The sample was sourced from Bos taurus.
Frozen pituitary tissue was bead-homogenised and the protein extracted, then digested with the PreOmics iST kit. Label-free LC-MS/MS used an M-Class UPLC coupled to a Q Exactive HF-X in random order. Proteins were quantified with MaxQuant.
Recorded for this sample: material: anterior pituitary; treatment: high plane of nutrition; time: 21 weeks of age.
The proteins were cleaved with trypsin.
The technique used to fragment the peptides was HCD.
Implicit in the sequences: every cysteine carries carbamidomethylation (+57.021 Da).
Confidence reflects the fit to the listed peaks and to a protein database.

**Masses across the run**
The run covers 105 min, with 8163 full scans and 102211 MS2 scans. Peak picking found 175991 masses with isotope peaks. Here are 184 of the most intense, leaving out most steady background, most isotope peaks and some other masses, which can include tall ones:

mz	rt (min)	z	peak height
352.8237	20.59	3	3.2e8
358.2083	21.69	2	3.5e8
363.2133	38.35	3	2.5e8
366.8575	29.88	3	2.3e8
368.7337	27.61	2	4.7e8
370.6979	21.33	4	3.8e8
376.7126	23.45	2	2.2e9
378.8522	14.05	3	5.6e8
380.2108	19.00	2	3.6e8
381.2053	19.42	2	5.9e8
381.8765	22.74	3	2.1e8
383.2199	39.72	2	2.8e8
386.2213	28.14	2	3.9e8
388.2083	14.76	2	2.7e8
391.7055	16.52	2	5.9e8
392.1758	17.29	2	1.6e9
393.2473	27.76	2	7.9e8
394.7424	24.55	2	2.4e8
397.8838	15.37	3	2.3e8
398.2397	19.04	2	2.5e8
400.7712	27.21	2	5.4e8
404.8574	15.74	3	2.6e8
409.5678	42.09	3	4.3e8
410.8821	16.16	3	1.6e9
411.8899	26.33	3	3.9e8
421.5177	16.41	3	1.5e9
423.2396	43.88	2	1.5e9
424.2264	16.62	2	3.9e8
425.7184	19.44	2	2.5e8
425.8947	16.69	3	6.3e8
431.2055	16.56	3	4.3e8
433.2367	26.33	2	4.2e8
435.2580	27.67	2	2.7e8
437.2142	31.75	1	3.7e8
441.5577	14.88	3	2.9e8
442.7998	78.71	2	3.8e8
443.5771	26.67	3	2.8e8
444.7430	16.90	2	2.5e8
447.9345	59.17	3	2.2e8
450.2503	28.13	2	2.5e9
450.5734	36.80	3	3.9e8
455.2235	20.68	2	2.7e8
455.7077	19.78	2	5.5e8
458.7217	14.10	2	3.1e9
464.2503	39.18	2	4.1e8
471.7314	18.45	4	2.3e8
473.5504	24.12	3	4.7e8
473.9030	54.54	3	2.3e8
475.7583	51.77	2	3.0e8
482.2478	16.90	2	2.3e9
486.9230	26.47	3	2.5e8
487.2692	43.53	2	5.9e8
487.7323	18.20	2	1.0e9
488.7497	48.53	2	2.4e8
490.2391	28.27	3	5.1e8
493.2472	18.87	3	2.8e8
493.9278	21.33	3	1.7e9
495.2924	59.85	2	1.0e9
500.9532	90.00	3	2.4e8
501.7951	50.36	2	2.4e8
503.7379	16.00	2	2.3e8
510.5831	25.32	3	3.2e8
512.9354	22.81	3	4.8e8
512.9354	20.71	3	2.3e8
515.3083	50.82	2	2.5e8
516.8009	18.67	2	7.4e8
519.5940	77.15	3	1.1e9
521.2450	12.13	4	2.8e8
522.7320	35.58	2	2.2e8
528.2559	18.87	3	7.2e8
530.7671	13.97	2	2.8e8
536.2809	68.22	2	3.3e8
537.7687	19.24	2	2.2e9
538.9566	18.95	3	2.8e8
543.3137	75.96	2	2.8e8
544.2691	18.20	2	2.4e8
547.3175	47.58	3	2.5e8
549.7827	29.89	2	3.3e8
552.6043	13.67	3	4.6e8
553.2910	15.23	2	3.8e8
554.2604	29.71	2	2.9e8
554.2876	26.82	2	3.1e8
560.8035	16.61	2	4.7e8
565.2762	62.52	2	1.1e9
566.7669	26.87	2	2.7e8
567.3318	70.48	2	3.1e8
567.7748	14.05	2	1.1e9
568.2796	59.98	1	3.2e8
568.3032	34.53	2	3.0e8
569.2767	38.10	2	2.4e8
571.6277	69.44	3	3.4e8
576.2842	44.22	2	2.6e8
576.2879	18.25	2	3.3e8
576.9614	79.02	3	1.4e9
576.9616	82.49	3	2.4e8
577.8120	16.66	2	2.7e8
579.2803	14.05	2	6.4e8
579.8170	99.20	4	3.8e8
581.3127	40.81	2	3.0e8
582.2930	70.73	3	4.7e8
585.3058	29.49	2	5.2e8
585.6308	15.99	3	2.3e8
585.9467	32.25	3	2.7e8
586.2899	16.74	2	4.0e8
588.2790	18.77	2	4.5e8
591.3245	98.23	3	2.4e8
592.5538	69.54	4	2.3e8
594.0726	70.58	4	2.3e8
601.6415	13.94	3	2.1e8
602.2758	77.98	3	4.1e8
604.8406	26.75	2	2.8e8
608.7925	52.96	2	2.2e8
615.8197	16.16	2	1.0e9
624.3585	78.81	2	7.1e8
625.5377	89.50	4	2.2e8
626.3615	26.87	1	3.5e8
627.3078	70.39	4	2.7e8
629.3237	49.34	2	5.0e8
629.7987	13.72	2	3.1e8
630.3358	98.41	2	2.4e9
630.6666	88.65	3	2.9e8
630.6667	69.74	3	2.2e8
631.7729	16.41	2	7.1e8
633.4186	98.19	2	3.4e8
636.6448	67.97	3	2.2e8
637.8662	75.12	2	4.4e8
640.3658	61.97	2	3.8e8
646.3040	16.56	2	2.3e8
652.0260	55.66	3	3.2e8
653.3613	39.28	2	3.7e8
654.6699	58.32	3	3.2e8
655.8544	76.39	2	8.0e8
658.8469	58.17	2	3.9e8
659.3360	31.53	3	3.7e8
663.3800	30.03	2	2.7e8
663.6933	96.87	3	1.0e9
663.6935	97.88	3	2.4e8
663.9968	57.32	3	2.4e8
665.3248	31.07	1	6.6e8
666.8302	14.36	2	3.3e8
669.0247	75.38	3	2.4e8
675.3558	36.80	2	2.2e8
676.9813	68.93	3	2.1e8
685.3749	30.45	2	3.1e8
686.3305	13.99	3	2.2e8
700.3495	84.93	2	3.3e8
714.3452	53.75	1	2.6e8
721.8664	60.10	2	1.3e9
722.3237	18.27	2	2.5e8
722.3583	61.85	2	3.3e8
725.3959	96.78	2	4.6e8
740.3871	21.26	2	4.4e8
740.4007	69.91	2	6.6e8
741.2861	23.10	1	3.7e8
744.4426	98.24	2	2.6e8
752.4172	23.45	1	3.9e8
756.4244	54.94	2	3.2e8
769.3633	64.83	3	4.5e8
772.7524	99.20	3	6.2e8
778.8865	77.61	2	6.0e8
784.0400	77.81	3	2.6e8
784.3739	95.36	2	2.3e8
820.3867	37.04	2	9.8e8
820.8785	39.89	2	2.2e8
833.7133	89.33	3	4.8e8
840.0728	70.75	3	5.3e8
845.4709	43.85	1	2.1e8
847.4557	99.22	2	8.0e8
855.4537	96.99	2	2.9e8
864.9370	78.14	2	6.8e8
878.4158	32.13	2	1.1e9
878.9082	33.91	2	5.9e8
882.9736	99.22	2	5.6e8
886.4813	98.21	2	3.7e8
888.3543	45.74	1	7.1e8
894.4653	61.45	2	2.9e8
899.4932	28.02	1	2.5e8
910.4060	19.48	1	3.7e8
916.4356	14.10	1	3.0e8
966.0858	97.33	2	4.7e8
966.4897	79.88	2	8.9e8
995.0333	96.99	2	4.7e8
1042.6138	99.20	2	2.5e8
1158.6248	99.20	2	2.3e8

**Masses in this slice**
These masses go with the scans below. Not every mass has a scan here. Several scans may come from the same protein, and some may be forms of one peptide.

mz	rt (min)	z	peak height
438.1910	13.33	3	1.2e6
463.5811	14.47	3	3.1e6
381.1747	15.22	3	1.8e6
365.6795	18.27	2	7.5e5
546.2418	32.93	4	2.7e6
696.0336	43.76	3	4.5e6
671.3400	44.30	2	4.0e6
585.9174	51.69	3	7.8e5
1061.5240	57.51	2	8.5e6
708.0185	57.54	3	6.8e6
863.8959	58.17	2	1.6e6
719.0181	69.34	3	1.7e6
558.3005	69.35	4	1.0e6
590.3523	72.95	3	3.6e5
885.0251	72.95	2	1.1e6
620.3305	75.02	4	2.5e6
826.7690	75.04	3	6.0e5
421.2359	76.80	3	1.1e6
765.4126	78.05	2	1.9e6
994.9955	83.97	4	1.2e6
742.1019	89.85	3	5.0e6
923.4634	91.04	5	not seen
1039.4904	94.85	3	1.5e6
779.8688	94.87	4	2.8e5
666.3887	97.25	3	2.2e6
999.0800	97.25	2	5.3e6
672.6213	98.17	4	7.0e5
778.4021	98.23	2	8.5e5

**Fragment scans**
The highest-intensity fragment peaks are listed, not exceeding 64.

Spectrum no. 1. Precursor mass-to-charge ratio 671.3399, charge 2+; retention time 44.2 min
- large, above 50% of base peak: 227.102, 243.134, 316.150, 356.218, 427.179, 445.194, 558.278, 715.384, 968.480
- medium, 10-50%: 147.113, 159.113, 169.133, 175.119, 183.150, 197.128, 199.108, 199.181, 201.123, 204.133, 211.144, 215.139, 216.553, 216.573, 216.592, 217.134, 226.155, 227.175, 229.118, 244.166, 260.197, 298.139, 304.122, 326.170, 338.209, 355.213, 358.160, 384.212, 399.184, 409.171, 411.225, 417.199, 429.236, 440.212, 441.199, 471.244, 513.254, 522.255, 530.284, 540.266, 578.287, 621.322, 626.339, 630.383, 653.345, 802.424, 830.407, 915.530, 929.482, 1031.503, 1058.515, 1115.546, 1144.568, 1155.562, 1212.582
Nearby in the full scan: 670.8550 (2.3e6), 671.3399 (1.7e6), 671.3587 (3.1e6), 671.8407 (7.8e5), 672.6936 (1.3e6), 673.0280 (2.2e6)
Fragment assignments: y1 +K (147.113) | y2 +P (244.166) | y7 (715.384) | y8 +D (830.407) | y9 +V (929.482) | y10 +E (1058.515) | y11 +P (1155.562) | y11²⁺ (578.287) | y2-H2O (226.155) | a2 (159.113)
Best candidate: SVPEVDPAATMPK (prob. 0.90)
Protein: Target of myb1 like 2 membrane trafficking protein (TOM1L2, A0AAA9SAI1)

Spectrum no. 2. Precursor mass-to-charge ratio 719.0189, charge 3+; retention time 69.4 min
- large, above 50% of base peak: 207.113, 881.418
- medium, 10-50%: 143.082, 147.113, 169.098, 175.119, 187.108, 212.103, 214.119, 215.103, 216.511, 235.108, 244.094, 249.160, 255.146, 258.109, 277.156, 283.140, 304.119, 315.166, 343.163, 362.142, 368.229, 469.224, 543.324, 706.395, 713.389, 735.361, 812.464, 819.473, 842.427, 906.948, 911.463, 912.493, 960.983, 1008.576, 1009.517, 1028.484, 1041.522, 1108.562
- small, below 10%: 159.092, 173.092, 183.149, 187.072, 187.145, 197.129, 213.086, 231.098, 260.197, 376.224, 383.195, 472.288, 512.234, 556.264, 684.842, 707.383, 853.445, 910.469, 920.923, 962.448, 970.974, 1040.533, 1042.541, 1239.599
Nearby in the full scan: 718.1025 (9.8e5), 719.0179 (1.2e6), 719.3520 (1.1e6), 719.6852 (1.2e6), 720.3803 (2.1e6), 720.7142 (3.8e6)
Fragment assignments: y1 +R (175.119) | y3 +YM (469.224) | y7 (881.418) | y8 +K (1009.517) | y11²⁺ +EMV (684.842) | y12²⁺ +T (735.361) | y14²⁺ +TL (842.427) | y15²⁺ +E (906.948) | y16²⁺ +Q (970.974) | y17²⁺ +D (1028.484) | b2 +VD (215.103) | b3 +Q (343.163) | a2 (187.108) | a3 (315.166)
Best candidate: VDQETLTEMVKPSIDYMR (prob. 0.99)
Protein: LanC-like protein 2 (LANCL2, A0AAF6DMH4)

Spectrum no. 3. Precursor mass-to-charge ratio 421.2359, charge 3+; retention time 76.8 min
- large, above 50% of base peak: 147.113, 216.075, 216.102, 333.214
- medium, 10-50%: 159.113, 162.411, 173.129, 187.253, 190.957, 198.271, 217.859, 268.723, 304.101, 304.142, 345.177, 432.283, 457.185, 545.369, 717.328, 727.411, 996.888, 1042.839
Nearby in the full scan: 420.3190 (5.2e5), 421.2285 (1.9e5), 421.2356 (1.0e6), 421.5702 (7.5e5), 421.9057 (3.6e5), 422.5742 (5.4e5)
Fragment assignments: y1 +K (147.113) | y3 +SV (333.214) | y4 +V (432.283) | y5 +I (545.369) | b4 (457.185)
Best candidate: DGFHIFIVSVK (prob. 0.99)
Protein: Transmembrane protein 87B (TMEM87B, A0A3Q1M2U6)

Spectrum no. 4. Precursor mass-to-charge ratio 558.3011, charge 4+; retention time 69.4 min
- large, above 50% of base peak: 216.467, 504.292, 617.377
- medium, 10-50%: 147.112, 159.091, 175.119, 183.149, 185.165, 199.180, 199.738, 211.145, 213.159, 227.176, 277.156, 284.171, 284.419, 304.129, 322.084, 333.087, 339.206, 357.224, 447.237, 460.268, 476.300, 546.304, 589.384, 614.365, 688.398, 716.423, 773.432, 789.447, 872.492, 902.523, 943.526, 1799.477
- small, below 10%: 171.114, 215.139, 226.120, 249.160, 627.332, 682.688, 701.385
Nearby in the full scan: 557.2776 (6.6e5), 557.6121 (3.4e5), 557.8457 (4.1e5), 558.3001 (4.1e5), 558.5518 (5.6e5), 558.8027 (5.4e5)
Fragment assignments: y1 +K (147.112) | y2 +H (284.171) | y3 +Y (447.237) | y4 +V (546.304) | y7 +GAV (773.432) | y8 +V (872.492) | y9 +A (943.526) | b3 +RVT (357.224) | b4 +F (504.292) | b5 +L (617.377) | a4 (476.300) | a5 (589.384) | internal AGP (226.120) | internal CGD (333.087)
Best candidate: RVTFLCGDAGPLAVGAVVYHK (prob. 0.99)
Protein: LanC-like protein 2 (LANCL2, A0AAF6DMH4)

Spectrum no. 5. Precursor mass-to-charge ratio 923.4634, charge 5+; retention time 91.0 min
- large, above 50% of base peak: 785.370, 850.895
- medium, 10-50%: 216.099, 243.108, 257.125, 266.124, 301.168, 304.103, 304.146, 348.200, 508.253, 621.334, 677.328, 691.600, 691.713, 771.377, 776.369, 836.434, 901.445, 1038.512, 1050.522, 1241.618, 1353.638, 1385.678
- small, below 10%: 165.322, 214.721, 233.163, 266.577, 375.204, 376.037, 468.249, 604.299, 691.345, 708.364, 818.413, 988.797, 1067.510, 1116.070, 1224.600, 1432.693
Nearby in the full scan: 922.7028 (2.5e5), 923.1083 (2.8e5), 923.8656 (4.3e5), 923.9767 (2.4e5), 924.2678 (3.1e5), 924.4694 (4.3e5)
Fragment assignments: y10 (1241.618) | y21²⁺ (1224.600) | b2 +HQ (266.124) | b4 +EL (508.253) | b5 +L (621.334) | b6 +S (708.364) | b7 +Q (836.434) | b11 (1353.638) | b11²⁺ (677.328) | y18-NH3²⁺ (1050.522) | b5-NH3 (604.299) | b6-NH3 (691.345) | b7-H2O (818.413) | internal NFI (375.204)
Best candidate: HQELLSQQQNFILATQSAQAFLDQHGHSLTPEEQQLLQEK (prob. 0.60)
Protein: Microtubule actin crosslinking factor 1 (MACF1, A0AAA9T0L5), if the peptide is right

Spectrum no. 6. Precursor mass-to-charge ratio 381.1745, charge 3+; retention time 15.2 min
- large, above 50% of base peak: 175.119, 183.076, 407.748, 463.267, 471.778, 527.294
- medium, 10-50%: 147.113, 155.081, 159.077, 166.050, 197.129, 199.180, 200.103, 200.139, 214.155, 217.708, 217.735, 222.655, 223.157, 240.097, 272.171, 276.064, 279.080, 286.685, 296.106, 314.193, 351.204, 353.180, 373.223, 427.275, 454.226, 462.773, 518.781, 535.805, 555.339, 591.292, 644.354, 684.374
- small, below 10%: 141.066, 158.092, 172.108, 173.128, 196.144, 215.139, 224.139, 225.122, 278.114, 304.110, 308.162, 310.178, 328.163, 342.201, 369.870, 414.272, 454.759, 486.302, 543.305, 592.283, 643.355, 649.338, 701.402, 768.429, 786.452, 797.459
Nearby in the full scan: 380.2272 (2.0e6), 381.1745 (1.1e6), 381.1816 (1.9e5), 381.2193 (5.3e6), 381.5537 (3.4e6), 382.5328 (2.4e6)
Fragment assignments: y1 +K (147.113) | y2 +Y (310.178) | y4 +GS (454.226) | y5 +H (591.292) | a2 (296.106)
Best candidate: CYNIHGSYK (prob. 0.90)
Protein: Nephronectin (NPNT, A0AAA9TFM2)

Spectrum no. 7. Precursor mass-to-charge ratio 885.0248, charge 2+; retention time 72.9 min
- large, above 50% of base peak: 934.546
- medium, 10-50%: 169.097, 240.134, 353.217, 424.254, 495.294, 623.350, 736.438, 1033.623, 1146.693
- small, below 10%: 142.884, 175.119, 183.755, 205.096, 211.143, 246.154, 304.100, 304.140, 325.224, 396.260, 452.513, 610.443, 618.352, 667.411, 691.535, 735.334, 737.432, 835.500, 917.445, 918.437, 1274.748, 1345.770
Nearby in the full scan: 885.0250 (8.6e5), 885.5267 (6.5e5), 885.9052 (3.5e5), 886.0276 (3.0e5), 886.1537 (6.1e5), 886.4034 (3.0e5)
Fragment assignments: y1 +R (175.119) | y10 (934.546) | y11 +V (1033.623) | y12 +L (1146.693) | y13 +Q (1274.748) | b2 +PA (169.097) | b3 +A (240.134) | b4 +L (353.217) | b5 +A (424.254) | b6 +A (495.294) | b7 +Q (623.350) | b8 +L (736.438) | b9 +V (835.500) | a4 (325.224) | a5 (396.260)
Best candidate: PAALAAQLVPAPAPAAALR (prob. 0.99)
Protein: Proprotein convertase subtilisin/kexin type 1 inhibitor (PCSK1N, F6Q794)

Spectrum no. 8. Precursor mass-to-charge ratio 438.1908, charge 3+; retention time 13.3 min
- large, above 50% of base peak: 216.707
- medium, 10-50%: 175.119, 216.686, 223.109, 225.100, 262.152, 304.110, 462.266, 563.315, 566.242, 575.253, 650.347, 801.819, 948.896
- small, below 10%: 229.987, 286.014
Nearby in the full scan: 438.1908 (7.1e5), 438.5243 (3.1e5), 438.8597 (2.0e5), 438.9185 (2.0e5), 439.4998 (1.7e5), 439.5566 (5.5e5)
Fragment assignments: y1 +R (175.119) | y2 +S (262.152) | y4 +SL (462.266) | y5 +T (563.315) | y6 +S (650.347) | y10²⁺ (575.253) | y10-H2O²⁺ (566.242) | a2 (223.109) | internal HS (225.100)
Best candidate: YSCDHSTSLSR (prob. 0.99)
Protein: Microtubule actin crosslinking factor 1 (MACF1, A0AAA9T0L5)

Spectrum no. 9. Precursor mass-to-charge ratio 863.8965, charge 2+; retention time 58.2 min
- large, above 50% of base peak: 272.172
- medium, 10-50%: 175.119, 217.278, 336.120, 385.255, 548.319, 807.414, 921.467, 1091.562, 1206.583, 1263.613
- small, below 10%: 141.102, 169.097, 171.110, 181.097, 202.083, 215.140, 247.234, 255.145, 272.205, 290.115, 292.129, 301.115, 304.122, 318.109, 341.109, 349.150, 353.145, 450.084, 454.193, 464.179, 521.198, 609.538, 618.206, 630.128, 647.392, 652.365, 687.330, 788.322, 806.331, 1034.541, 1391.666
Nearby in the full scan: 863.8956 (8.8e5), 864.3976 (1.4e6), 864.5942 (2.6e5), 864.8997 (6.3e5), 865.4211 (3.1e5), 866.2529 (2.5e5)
Fragment assignments: y1 +R (175.119) | y2 +P (272.172) | y3 +I (385.255) | y4 +Y (548.319) | y5 +V (647.392) | y6 +C (807.414) | y7 +N (921.467) | y8 +L (1034.541) | y9 +G (1091.562) | y10 +D (1206.583) | y11 +G (1263.613) | y12 +Q (1391.666) | b3 +DGY (336.120) | b4 +Q (464.179) | b5 +G (521.198) | b8 +DGL (806.331) | y2-NH3 (255.145) | y12-H2O²⁺ (687.330) | b3-H2O (318.109) | b6-H2O (618.206) | b8-H2O (788.322) | internal YQ (292.129) | internal QGD (301.115) | internal GYQ (349.150)
Best candidate: DGYQGDGLNCVYIPR (prob. 0.99)
Protein: Nephronectin (NPNT, A0AAA9TFM2)

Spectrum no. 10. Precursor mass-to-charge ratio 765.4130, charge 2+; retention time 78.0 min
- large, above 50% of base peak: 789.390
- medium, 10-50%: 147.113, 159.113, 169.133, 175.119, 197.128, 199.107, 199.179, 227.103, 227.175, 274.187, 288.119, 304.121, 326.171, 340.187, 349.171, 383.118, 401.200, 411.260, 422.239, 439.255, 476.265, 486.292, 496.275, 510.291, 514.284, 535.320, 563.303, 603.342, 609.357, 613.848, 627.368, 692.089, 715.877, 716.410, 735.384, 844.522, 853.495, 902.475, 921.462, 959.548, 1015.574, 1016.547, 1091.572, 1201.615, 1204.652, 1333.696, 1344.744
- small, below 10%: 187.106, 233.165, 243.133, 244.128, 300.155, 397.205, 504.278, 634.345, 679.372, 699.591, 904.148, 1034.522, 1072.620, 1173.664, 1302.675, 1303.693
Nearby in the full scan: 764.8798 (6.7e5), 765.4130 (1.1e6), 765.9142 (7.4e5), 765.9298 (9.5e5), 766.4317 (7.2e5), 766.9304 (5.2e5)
Fragment assignments: y1 +K (147.113) | y3 +SD (349.171) | y5 +TI (563.303) | y6 +A (634.345) | y7 +T (735.384) | y8 +W (921.462) | y10 +GL (1091.572) | y11 +I (1204.652) | y12 +E (1333.696) | y13²⁺ +P (715.877) | b2 +VP (197.128) | b3 +E (326.171) | b4 +I (439.255) | b5 +G (496.275) | b6 +L (609.357) | y2-H2O (244.128) | y9-H2O (1016.547) | a2 (169.133) | a4 (411.260) | internal EIG (300.155) | internal PEI (340.187) | internal PEIG (397.205) | internal PEIGL (510.291)
Best candidate: VPEIGLWTATISDK (prob. 0.99)
Protein: Transmembrane protein 87B (TMEM87B, A0A3Q1M2U6)

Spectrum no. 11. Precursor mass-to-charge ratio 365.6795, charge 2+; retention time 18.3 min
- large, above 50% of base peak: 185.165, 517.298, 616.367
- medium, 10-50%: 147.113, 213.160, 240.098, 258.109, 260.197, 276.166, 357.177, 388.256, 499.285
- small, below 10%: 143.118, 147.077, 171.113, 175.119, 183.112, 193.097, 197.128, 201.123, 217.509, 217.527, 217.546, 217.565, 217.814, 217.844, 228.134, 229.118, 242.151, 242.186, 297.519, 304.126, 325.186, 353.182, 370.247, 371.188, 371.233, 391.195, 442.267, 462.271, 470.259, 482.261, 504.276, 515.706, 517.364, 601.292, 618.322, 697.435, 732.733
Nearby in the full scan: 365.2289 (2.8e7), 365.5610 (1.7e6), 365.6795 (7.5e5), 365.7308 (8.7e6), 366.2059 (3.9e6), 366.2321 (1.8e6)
Fragment assignments: -
Best candidate: unknown

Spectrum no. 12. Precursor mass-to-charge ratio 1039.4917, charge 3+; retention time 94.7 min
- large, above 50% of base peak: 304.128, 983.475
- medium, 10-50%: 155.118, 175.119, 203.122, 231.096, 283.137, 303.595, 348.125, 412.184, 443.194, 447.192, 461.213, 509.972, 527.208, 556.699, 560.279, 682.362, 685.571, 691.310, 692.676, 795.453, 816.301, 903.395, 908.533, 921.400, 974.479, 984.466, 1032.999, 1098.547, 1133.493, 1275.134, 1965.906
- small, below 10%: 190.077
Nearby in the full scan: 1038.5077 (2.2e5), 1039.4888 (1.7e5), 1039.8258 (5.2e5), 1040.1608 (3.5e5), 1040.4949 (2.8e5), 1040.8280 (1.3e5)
Fragment assignments: y1 +R (175.119) | y5 (682.362) | y6 +L (795.453) | y7 +L (908.533) | y17²⁺ (983.475) | y18²⁺ +V (1032.999) | y19²⁺ +M (1098.547) | b4 (447.192) | b6 +ML (691.310) | b8 +TE (921.400) | y17-H2O²⁺ (974.479) | b8-H2O (903.395) | b10-H2O (1133.493) | a2 (203.122) | internal TE (231.096) | internal PGQE (412.184) | internal PGQED (527.208)
Best candidate: VMSEMLTEMVPGQEDSSDLELLQELHR (prob. 0.90)
Protein: Target of myb1 like 2 membrane trafficking protein (TOM1L2, A0AAA9SAI1)

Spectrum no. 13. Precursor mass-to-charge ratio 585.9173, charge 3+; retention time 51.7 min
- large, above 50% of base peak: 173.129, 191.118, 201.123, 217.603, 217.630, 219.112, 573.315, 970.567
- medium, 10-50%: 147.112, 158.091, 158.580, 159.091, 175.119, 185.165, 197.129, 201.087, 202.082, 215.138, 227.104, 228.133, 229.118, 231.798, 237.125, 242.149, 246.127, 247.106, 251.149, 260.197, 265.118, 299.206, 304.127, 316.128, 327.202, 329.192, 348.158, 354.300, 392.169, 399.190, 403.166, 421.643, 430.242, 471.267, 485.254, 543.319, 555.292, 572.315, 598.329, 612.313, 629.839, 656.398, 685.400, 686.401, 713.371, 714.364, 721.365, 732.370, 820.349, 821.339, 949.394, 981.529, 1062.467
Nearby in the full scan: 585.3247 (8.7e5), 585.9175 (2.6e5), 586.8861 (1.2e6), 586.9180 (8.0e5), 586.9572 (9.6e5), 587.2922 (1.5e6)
Fragment assignments: y1 +R (175.119) | y3 +GC (392.169) | y4²⁺ +H (265.118) | y7 +YGA (820.349) | y8 +E (949.394) | y9 +L (1062.467) | b2 +FA (219.112) | b3 +E (348.158) | y1-NH3 (158.091) | a2 (191.118) | internal CLE (403.166) | imm(W) (159.091)
Best candidate: FAEWCLEYGAHGCR (prob. 0.99)
Protein: LanC-like protein 2 (LANCL2, A0AAF6DMH4)

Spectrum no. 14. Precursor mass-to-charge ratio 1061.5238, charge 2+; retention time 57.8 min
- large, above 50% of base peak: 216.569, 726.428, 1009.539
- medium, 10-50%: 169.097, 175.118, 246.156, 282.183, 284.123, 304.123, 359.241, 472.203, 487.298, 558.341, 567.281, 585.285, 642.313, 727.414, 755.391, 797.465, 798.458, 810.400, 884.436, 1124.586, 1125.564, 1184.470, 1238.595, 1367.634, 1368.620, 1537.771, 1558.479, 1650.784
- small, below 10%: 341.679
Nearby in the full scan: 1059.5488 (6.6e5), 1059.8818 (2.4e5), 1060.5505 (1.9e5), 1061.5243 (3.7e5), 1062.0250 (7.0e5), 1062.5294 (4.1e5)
Fragment assignments: y1 +R (175.118) | y2 +A (246.156) | y3 +L (359.241) | y4 +Q (487.298) | y5 +A (558.341) | y7 +PA (726.428) | y8 +A (797.465) | y10 +PD (1009.539) | y11 +D (1124.586) | y12 +N (1238.595) | y13 +E (1367.634) | y15 +GL (1537.771) | b5 (472.203) | b6 +L (585.285) | b7 +G (642.313) | b8 +L (755.391) | b9 +E (884.436) | b6-H2O (567.281) | internal PA (169.097) | internal PAL (282.183) | internal DPA (284.123)
Best candidate: TSDPALGLENDPDAPAAQLAR (prob. 0.99)
Protein: Proprotein convertase subtilisin/kexin type 1 inhibitor (PCSK1N, F6Q794)

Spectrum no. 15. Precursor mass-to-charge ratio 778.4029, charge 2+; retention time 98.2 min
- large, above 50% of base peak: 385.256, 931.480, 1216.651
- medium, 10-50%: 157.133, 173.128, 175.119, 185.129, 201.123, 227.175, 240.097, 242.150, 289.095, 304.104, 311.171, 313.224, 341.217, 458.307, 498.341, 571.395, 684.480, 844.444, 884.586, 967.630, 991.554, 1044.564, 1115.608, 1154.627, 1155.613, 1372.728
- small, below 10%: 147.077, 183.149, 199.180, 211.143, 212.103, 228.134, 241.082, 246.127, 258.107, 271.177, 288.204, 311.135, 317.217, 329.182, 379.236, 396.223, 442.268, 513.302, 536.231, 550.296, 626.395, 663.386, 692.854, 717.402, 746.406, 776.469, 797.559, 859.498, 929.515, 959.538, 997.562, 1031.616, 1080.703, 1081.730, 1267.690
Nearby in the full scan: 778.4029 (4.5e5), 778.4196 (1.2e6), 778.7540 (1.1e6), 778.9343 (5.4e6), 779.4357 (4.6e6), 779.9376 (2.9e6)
Fragment assignments: y1 +R (175.119) | y2 +I (288.204) | y4 +DF (550.296) | y5 +I (663.386) | y6 +L (776.469) | y8 +NT (991.554) | y9 +Y (1154.627) | y10 +I (1267.690) | b3 +GAC (289.095) | y2-NH3 (271.177) | y7-H2O (859.498)
Best candidate: GACIYNTLIDFIR (prob. 0.90)
Protein: Threonine--tRNA ligase 2, cytoplasmic (TARS3, A6QNM8)
Probable co-eluting peptide: LAGVTALSCWLPLR [z=2] - b2 (185.129) | b3 (242.150) | b4 (341.217) | y3 (385.256) | b5 (442.268) | y4 (498.341) | b6 (513.302) | y6 (844.444) | y7 (931.480) | y8 (1044.564) | y9 (1115.608) | y10 (1216.651)

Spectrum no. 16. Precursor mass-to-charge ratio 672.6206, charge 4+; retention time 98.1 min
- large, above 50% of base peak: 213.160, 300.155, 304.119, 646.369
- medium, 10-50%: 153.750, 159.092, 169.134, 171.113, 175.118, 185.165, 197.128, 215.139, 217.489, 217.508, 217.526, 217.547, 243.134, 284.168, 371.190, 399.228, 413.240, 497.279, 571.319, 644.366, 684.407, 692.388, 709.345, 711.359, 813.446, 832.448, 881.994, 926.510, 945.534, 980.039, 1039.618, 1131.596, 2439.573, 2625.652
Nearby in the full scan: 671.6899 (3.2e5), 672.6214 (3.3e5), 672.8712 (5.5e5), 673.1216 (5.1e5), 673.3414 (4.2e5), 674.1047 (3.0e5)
Fragment assignments: y2 +HK (284.168) | y5 +SSI (571.319) | y6 +I (684.407) | y7 +E (813.446) | y9 +LI (1039.618) | y16²⁺ (881.994) | y18²⁺ +PV (980.039) | b2 +IG (171.113) | b3 +E (300.155) | b4 +I (413.240) | b8-H2O (711.359) | internal GEIA (371.190)
Best candidate: IGEIATGSPVSTELGHVLIEISSIHK (prob. 0.90)
Protein: BAR/IMD domain-containing adapter protein 2-like 1 (BAIAP2L1, F1MXR0)

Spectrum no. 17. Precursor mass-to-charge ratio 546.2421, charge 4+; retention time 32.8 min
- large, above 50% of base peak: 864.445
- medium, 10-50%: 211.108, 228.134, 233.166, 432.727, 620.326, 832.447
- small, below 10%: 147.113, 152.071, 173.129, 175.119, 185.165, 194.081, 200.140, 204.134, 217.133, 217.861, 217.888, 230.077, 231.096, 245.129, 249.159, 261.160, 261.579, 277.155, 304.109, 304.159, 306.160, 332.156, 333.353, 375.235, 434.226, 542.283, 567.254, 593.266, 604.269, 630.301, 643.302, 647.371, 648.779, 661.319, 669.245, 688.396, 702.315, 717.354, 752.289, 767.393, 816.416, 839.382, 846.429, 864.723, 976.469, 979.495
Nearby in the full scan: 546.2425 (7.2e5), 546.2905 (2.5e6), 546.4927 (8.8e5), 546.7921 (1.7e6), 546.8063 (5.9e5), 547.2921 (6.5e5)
Fragment assignments: y1 +R (175.119) | y2 +M (306.160) | y4 +VH (542.283) | y5 +C (702.315) | y6 +H (839.382) | y10²⁺ (593.266) | b6 (669.245) | y11-NH3²⁺ (648.779) | b7-H2O (752.289)
Best candidate: YGDGEFTVQSTTGHCVHMR (prob. 0.90)
Protein: Heterogeneous nuclear ribonucleoprotein F (HNRNPF, Q5E9J1)

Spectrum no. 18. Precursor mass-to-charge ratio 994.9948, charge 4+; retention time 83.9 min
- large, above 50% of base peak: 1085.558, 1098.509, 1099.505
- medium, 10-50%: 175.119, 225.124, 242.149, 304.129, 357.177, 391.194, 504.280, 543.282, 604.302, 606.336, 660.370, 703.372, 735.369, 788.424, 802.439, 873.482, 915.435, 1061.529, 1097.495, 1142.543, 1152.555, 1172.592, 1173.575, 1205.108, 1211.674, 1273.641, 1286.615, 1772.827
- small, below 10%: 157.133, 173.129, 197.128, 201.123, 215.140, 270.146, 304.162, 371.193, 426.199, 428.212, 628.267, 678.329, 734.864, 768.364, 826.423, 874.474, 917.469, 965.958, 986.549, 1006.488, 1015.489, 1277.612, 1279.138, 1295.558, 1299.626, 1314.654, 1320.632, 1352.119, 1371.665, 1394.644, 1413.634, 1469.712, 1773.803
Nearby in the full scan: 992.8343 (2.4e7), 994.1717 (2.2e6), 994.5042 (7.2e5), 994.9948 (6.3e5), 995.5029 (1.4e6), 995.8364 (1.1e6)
Fragment assignments: y1 +R (175.119) | y2 +E (304.162) | y3 +S (391.194) | y4 +L (504.280) | y6 +GV (660.370) | y7 +Q (788.424) | y8 +E (917.469) | y10 +PA (1085.558) | y10²⁺ (543.282) | y11 +S (1172.592) | y12 +T (1273.641) | b12 (1295.558) | b13 +V (1394.644) | b17²⁺ (915.435) | b18²⁺ +T (965.958) | b19²⁺ +V (1015.489) | b19-H2O²⁺ (1006.488) | b21-NH3²⁺ (1099.505) | b22-H2O²⁺ (1142.543) | b25-NH3²⁺ (1286.615) | a2 (157.133) | internal VT-CO (173.129) | internal LT-H2O (197.128) | internal VT (201.123) | internal LT (215.140) | internal AADV (357.177) | internal PAEQ (426.199)
Best candidate: ALEEEIESHAADVHQAVTVGQSLSSLTSPAEQGVLSER via the M+2 peak (prob. 0.90)
Protein: Microtubule actin crosslinking factor 1 (MACF1, A0AAA9T0L5)

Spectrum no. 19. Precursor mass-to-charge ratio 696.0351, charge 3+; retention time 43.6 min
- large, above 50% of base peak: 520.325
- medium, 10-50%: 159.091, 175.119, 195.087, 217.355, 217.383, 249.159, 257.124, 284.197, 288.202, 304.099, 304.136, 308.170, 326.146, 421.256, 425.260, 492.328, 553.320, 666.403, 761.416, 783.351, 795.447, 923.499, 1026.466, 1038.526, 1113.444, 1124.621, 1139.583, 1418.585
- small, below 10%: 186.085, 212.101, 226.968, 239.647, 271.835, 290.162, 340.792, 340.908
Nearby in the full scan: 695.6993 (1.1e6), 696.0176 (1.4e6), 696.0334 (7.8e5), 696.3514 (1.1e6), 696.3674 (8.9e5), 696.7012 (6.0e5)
Fragment assignments: y1 +R (175.119) | y2 +I (288.202) | y3 +H (425.260) | y4 +Q (553.320) | y5 +L (666.403) | y6 +E (795.447) | y7 +Q (923.499) | y8 +D (1038.526) | y9 +T (1139.583) | b2 +HG (195.087) | b3 +L (308.170) | b4 +L (421.256) | b5 +V (520.325) | b3-H2O (290.162) | a5 (492.328) | internal PN (212.101) | internal GLL (284.197) | internal PNN (326.146)
Best candidate: HGLLVPNNTTDQELQHIR via the M+1 peak (prob. 0.90)
Protein: Eukaryotic translation initiation factor 6 (EIF6, Q9TU47)

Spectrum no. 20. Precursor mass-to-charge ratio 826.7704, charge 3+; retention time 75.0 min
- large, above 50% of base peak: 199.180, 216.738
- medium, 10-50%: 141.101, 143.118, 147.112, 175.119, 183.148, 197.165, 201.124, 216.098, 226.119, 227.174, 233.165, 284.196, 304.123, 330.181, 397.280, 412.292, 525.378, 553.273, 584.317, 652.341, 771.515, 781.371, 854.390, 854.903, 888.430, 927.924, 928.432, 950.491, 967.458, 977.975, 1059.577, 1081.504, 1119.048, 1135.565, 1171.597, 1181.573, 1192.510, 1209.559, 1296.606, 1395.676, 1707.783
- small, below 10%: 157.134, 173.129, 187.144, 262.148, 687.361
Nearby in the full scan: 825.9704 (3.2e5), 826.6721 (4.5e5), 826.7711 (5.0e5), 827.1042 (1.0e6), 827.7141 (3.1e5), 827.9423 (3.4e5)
Fragment assignments: y1 +R (175.119) | y2 +S (262.148) | y4 +QY (553.273) | y5 +V (652.341) | y6 +E (781.371) | y7 +W (967.458) | y8 +N (1081.504) | y9 +Q (1209.559) | y13 (1707.783) | y13²⁺ (854.390) | y14²⁺ +F (927.924) | y18²⁺ (1119.048) | b4 (412.292) | b5 +L (525.378) | b7 +VF (771.515) | b3-H2O²⁺ (141.101) | internal LGL (284.196) | internal LGLL (397.280) | y14²⁺+i (928.432)
Best candidate: KLGLLVFPYTHQNWEVQYSR (prob. 0.99)
Protein: Protein YIF1A (YIF1A, Q3T196)
Probable co-eluting peptide: LISQTGPVHAPIFTMSVEVDGSSFEASGPSKK [z=4] - y1 (147.112) | b2 (227.174) | y9 (950.491) | y12 (1181.573) | y13 (1296.606) | y14 (1395.676)

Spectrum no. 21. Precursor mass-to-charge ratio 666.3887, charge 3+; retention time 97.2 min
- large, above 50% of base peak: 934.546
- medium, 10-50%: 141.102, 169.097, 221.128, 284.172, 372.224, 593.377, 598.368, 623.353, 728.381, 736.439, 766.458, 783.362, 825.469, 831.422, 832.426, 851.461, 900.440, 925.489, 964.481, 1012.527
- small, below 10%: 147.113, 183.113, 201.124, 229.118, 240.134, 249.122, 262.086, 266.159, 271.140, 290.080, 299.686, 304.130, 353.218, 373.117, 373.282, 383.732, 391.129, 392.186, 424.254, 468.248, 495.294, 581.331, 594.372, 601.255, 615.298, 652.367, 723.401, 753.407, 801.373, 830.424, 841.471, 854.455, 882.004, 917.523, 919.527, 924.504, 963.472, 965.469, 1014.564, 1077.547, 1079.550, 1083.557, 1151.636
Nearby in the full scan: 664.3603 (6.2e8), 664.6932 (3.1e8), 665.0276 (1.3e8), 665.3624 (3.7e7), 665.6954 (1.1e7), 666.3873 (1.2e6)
Compared with scan 7, the neutral mass is about 228.11 Da heavier. The peaks in common include that scan's y10. Moved by the same mass: scan 7's b3 to 468.248 (b5 here), b4 to 581.331 (b6 here), b5 to 652.367 (b7 here), b6 to 723.401 (b8 here), b7 to 851.461 (b9 here).
Fragment assignments: y6 (598.368) | y6²⁺ (299.686) | y8 +PA (766.458) | y8²⁺ (383.732) | y10 +PA (934.546) | b2 +LD (229.118) | b5 +PAA (468.248) | b6 +L (581.331) | b7 +A (652.367) | b8 +A (723.401) | b9 +Q (851.461) | y10-NH3 (917.523) | a2 (201.124) | internal PAA (240.134) | internal AAQ (271.140) | internal PAAL (353.218) | internal PAALA (424.254) | internal PAALAA (495.294)
Best candidate: LDPAALAAQLVPAPAPAAALR (prob. 0.90)
Protein: Proprotein convertase subtilisin/kexin type 1 inhibitor (PCSK1N, F6Q794)
Probable co-eluting peptide: KIEDELITFVCETASATCPLVHK [z=4] - y1 (147.113) | y2 (284.172) | y5 (593.377) | b5 (615.298) | b6 (728.381) | y6 (753.407) | b7 (841.471) | y7 (854.455) | y8 (925.489) | y9 (1012.527) | y10 (1083.557)

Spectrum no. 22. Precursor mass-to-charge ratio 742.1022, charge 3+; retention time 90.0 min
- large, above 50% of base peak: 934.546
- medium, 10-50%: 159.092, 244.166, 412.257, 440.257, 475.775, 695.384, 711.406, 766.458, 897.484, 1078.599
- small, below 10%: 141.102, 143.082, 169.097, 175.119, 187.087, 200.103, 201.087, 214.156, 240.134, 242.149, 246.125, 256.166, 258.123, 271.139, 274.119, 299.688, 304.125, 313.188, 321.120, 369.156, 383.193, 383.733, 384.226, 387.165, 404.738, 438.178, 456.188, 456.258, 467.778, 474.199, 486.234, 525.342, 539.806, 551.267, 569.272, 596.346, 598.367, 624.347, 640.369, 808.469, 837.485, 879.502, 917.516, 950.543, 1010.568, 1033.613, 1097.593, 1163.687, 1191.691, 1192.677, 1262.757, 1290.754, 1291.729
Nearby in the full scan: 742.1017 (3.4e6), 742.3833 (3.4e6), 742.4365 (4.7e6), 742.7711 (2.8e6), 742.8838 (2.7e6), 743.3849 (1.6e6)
Against scan 21, the neutral mass is about 227.14 Da heavier. Shared peaks include scan 21's y6, y6²⁺, y8, y8²⁺ and y10. Shifted by that mass: scan 21's b2 to 456.258 (b4 here), b5 to 695.384 (b7 here), b6 to 808.469 (b8 here), b7 to 879.502 (b9 here), b8 to 950.543 (b10 here).
Fragment assignments: y1 +R (175.119) | y6 (598.367) | y6²⁺ (299.688) | y8 +PA (766.458) | y8²⁺ (383.733) | y10 +PA (934.546) | y10²⁺ (467.778) | y11 +V (1033.613) | b4 (456.258) | b6 +PA (624.347) | b7 +A (695.384) | b8 +L (808.469) | b8²⁺ (404.738) | b9 +A (879.502) | b9²⁺ (440.257) | b10 +A (950.543) | b10²⁺ (475.775) | b11 +Q (1078.599) | b11²⁺ (539.806) | b12 +L (1191.691) | b12²⁺ (596.346) | b13 +V (1290.754) | y10-NH3 (917.516) | a12 (1163.687) | a13 (1262.757) | internal PA-CO (141.102) | internal AA (143.082) | internal PA (169.097) | internal AQ (200.103) | internal QL-CO (214.156) | internal PAA (240.134) | internal QL (242.149) | internal AAL (256.166) | internal AAQ (271.139) | internal AQL (313.188) | internal LAAQ (384.226) | internal AQLV (412.257)
Best candidate: ARLDPAALAAQLVPAPAPAAALR (prob. 0.99)
Protein: Proprotein convertase subtilisin/kexin type 1 inhibitor (PCSK1N, F6Q794)

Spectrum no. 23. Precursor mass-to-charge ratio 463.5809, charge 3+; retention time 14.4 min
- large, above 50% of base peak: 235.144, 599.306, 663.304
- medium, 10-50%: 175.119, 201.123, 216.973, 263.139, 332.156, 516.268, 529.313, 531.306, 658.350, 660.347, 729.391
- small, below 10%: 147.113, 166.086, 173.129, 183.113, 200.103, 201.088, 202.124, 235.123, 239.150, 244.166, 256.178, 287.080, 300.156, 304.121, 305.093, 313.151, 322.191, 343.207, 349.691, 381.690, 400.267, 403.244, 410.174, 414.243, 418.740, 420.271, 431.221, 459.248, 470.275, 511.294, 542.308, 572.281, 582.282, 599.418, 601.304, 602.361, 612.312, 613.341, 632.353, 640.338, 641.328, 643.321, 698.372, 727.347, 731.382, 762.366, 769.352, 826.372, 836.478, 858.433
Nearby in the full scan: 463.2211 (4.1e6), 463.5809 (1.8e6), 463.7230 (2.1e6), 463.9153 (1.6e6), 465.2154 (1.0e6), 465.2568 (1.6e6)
Fragment assignments: y1 +K (147.113) | y2 +P (244.166) | y3 +R (400.267) | y4 +E (529.313) | y5 +E (658.350) | y6 +A (729.391) | y7 +E (858.433) | b2 +VR (256.178) | b3 +F (403.244) | b3²⁺ (202.124) | b4 +Q (531.306) | b5 +E (660.347) | b6 +A (731.382) | y4-H2O (511.294) | y5-H2O (640.338) | y5-NH3 (641.328) | b2-NH3 (239.150) | b5-NH3 (643.321) | a5 (632.353)
Best candidate: VRFQEAEERPK (prob. 0.99)
Protein: Heat shock protein 105 kDa (HSPH1, Q0IIM3)
Probable co-eluting peptide: YVM(ox)GHFR [z=2] - y1 (175.119) | b2 (263.139) | b3 (410.174) | y3 (459.248) | y4 (516.268) | y5 (663.304)

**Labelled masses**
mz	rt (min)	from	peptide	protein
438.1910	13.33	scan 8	YSCDHSTSLSR	MACF1
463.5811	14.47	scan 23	VRFQEAEERPK	HSPH1
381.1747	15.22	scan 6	CYNIHGSYK	NPNT
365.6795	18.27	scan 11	no label	-
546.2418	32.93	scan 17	YGDGEFTVQSTTGHCVHMR	HNRNPF
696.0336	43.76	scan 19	HGLLVPNNTTDQELQHIR via the M+1 peak	EIF6
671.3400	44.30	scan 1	SVPEVDPAATMPK	TOM1L2
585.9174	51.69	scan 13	FAEWCLEYGAHGCR	LANCL2
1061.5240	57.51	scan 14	TSDPALGLENDPDAPAAQLAR	PCSK1N
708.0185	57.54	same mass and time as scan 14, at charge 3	TSDPALGLENDPDAPAAQLAR	PCSK1N
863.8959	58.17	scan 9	DGYQGDGLNCVYIPR	NPNT
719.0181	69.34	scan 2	VDQETLTEMVKPSIDYMR	LANCL2
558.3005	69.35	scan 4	RVTFLCGDAGPLAVGAVVYHK	LANCL2
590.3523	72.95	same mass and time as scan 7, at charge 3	PAALAAQLVPAPAPAAALR	PCSK1N
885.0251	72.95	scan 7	PAALAAQLVPAPAPAAALR	PCSK1N
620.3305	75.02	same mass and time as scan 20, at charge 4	KLGLLVFPYTHQNWEVQYSR	YIF1A
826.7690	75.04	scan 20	KLGLLVFPYTHQNWEVQYSR	YIF1A
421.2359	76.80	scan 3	DGFHIFIVSVK	TMEM87B
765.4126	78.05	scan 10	VPEIGLWTATISDK	TMEM87B
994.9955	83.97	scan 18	ALEEEIESHAADVHQAVTVGQSLSSLTSPAEQGVLSER via the M+2 peak	MACF1
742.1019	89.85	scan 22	ARLDPAALAAQLVPAPAPAAALR	PCSK1N
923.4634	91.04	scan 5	HQELLSQQQNFILATQSAQAFLDQHGHSLTPEEQQLLQEK (uncertain)	MACF1, if the peptide is right
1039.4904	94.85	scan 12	VMSEMLTEMVPGQEDSSDLELLQELHR	TOM1L2
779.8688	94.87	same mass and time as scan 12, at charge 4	VMSEMLTEMVPGQEDSSDLELLQELHR	TOM1L2
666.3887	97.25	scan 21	LDPAALAAQLVPAPAPAAALR	PCSK1N
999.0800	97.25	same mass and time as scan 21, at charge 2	LDPAALAAQLVPAPAPAAALR	PCSK1N
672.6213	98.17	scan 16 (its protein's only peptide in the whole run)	IGEIATGSPVSTELGHVLIEISSIHK	BAIAP2L1 (rests on one peptide)
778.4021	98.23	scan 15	GACIYNTLIDFIR	TARS3

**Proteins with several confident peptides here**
- Scans 1 and 12: 2 peptides of Target of myb1 like 2 membrane trafficking protein (TOM1L2, A0AAA9SAI1). These scans cover residues 201-213 and 262-288 of its 571 residues.
- Scans 2, 4 and 13: 3 peptides of LanC-like protein 2 (LANCL2, A0AAF6DMH4). These scans cover residues 139-159, 275-292 and 391-404 of its 451 residues.
- Scans 3 and 10: 2 peptides of Transmembrane protein 87B (TMEM87B, A0A3Q1M2U6). These scans cover residues 41-54 and 176-186 of its 555 residues.
- Scans 6 and 9: 2 peptides of Nephronectin (NPNT, A0AAA9TFM2). These scans cover residues 231-239 and 244-258 of its 643 residues.
- Scans 7, 14, 21 and 22: 4 peptides of Proprotein convertase subtilisin/kexin type 1 inhibitor (PCSK1N, F6Q794). These scans cover residues 162-182 and 187-209 of its 303 residues.
- Scans 8 and 18: 2 peptides of Microtubule actin crosslinking factor 1 (MACF1, A0AAA9T0L5). These scans cover residues 845-855 and 5495-5532 of its 7557 residues. Scan 5 may belong here too.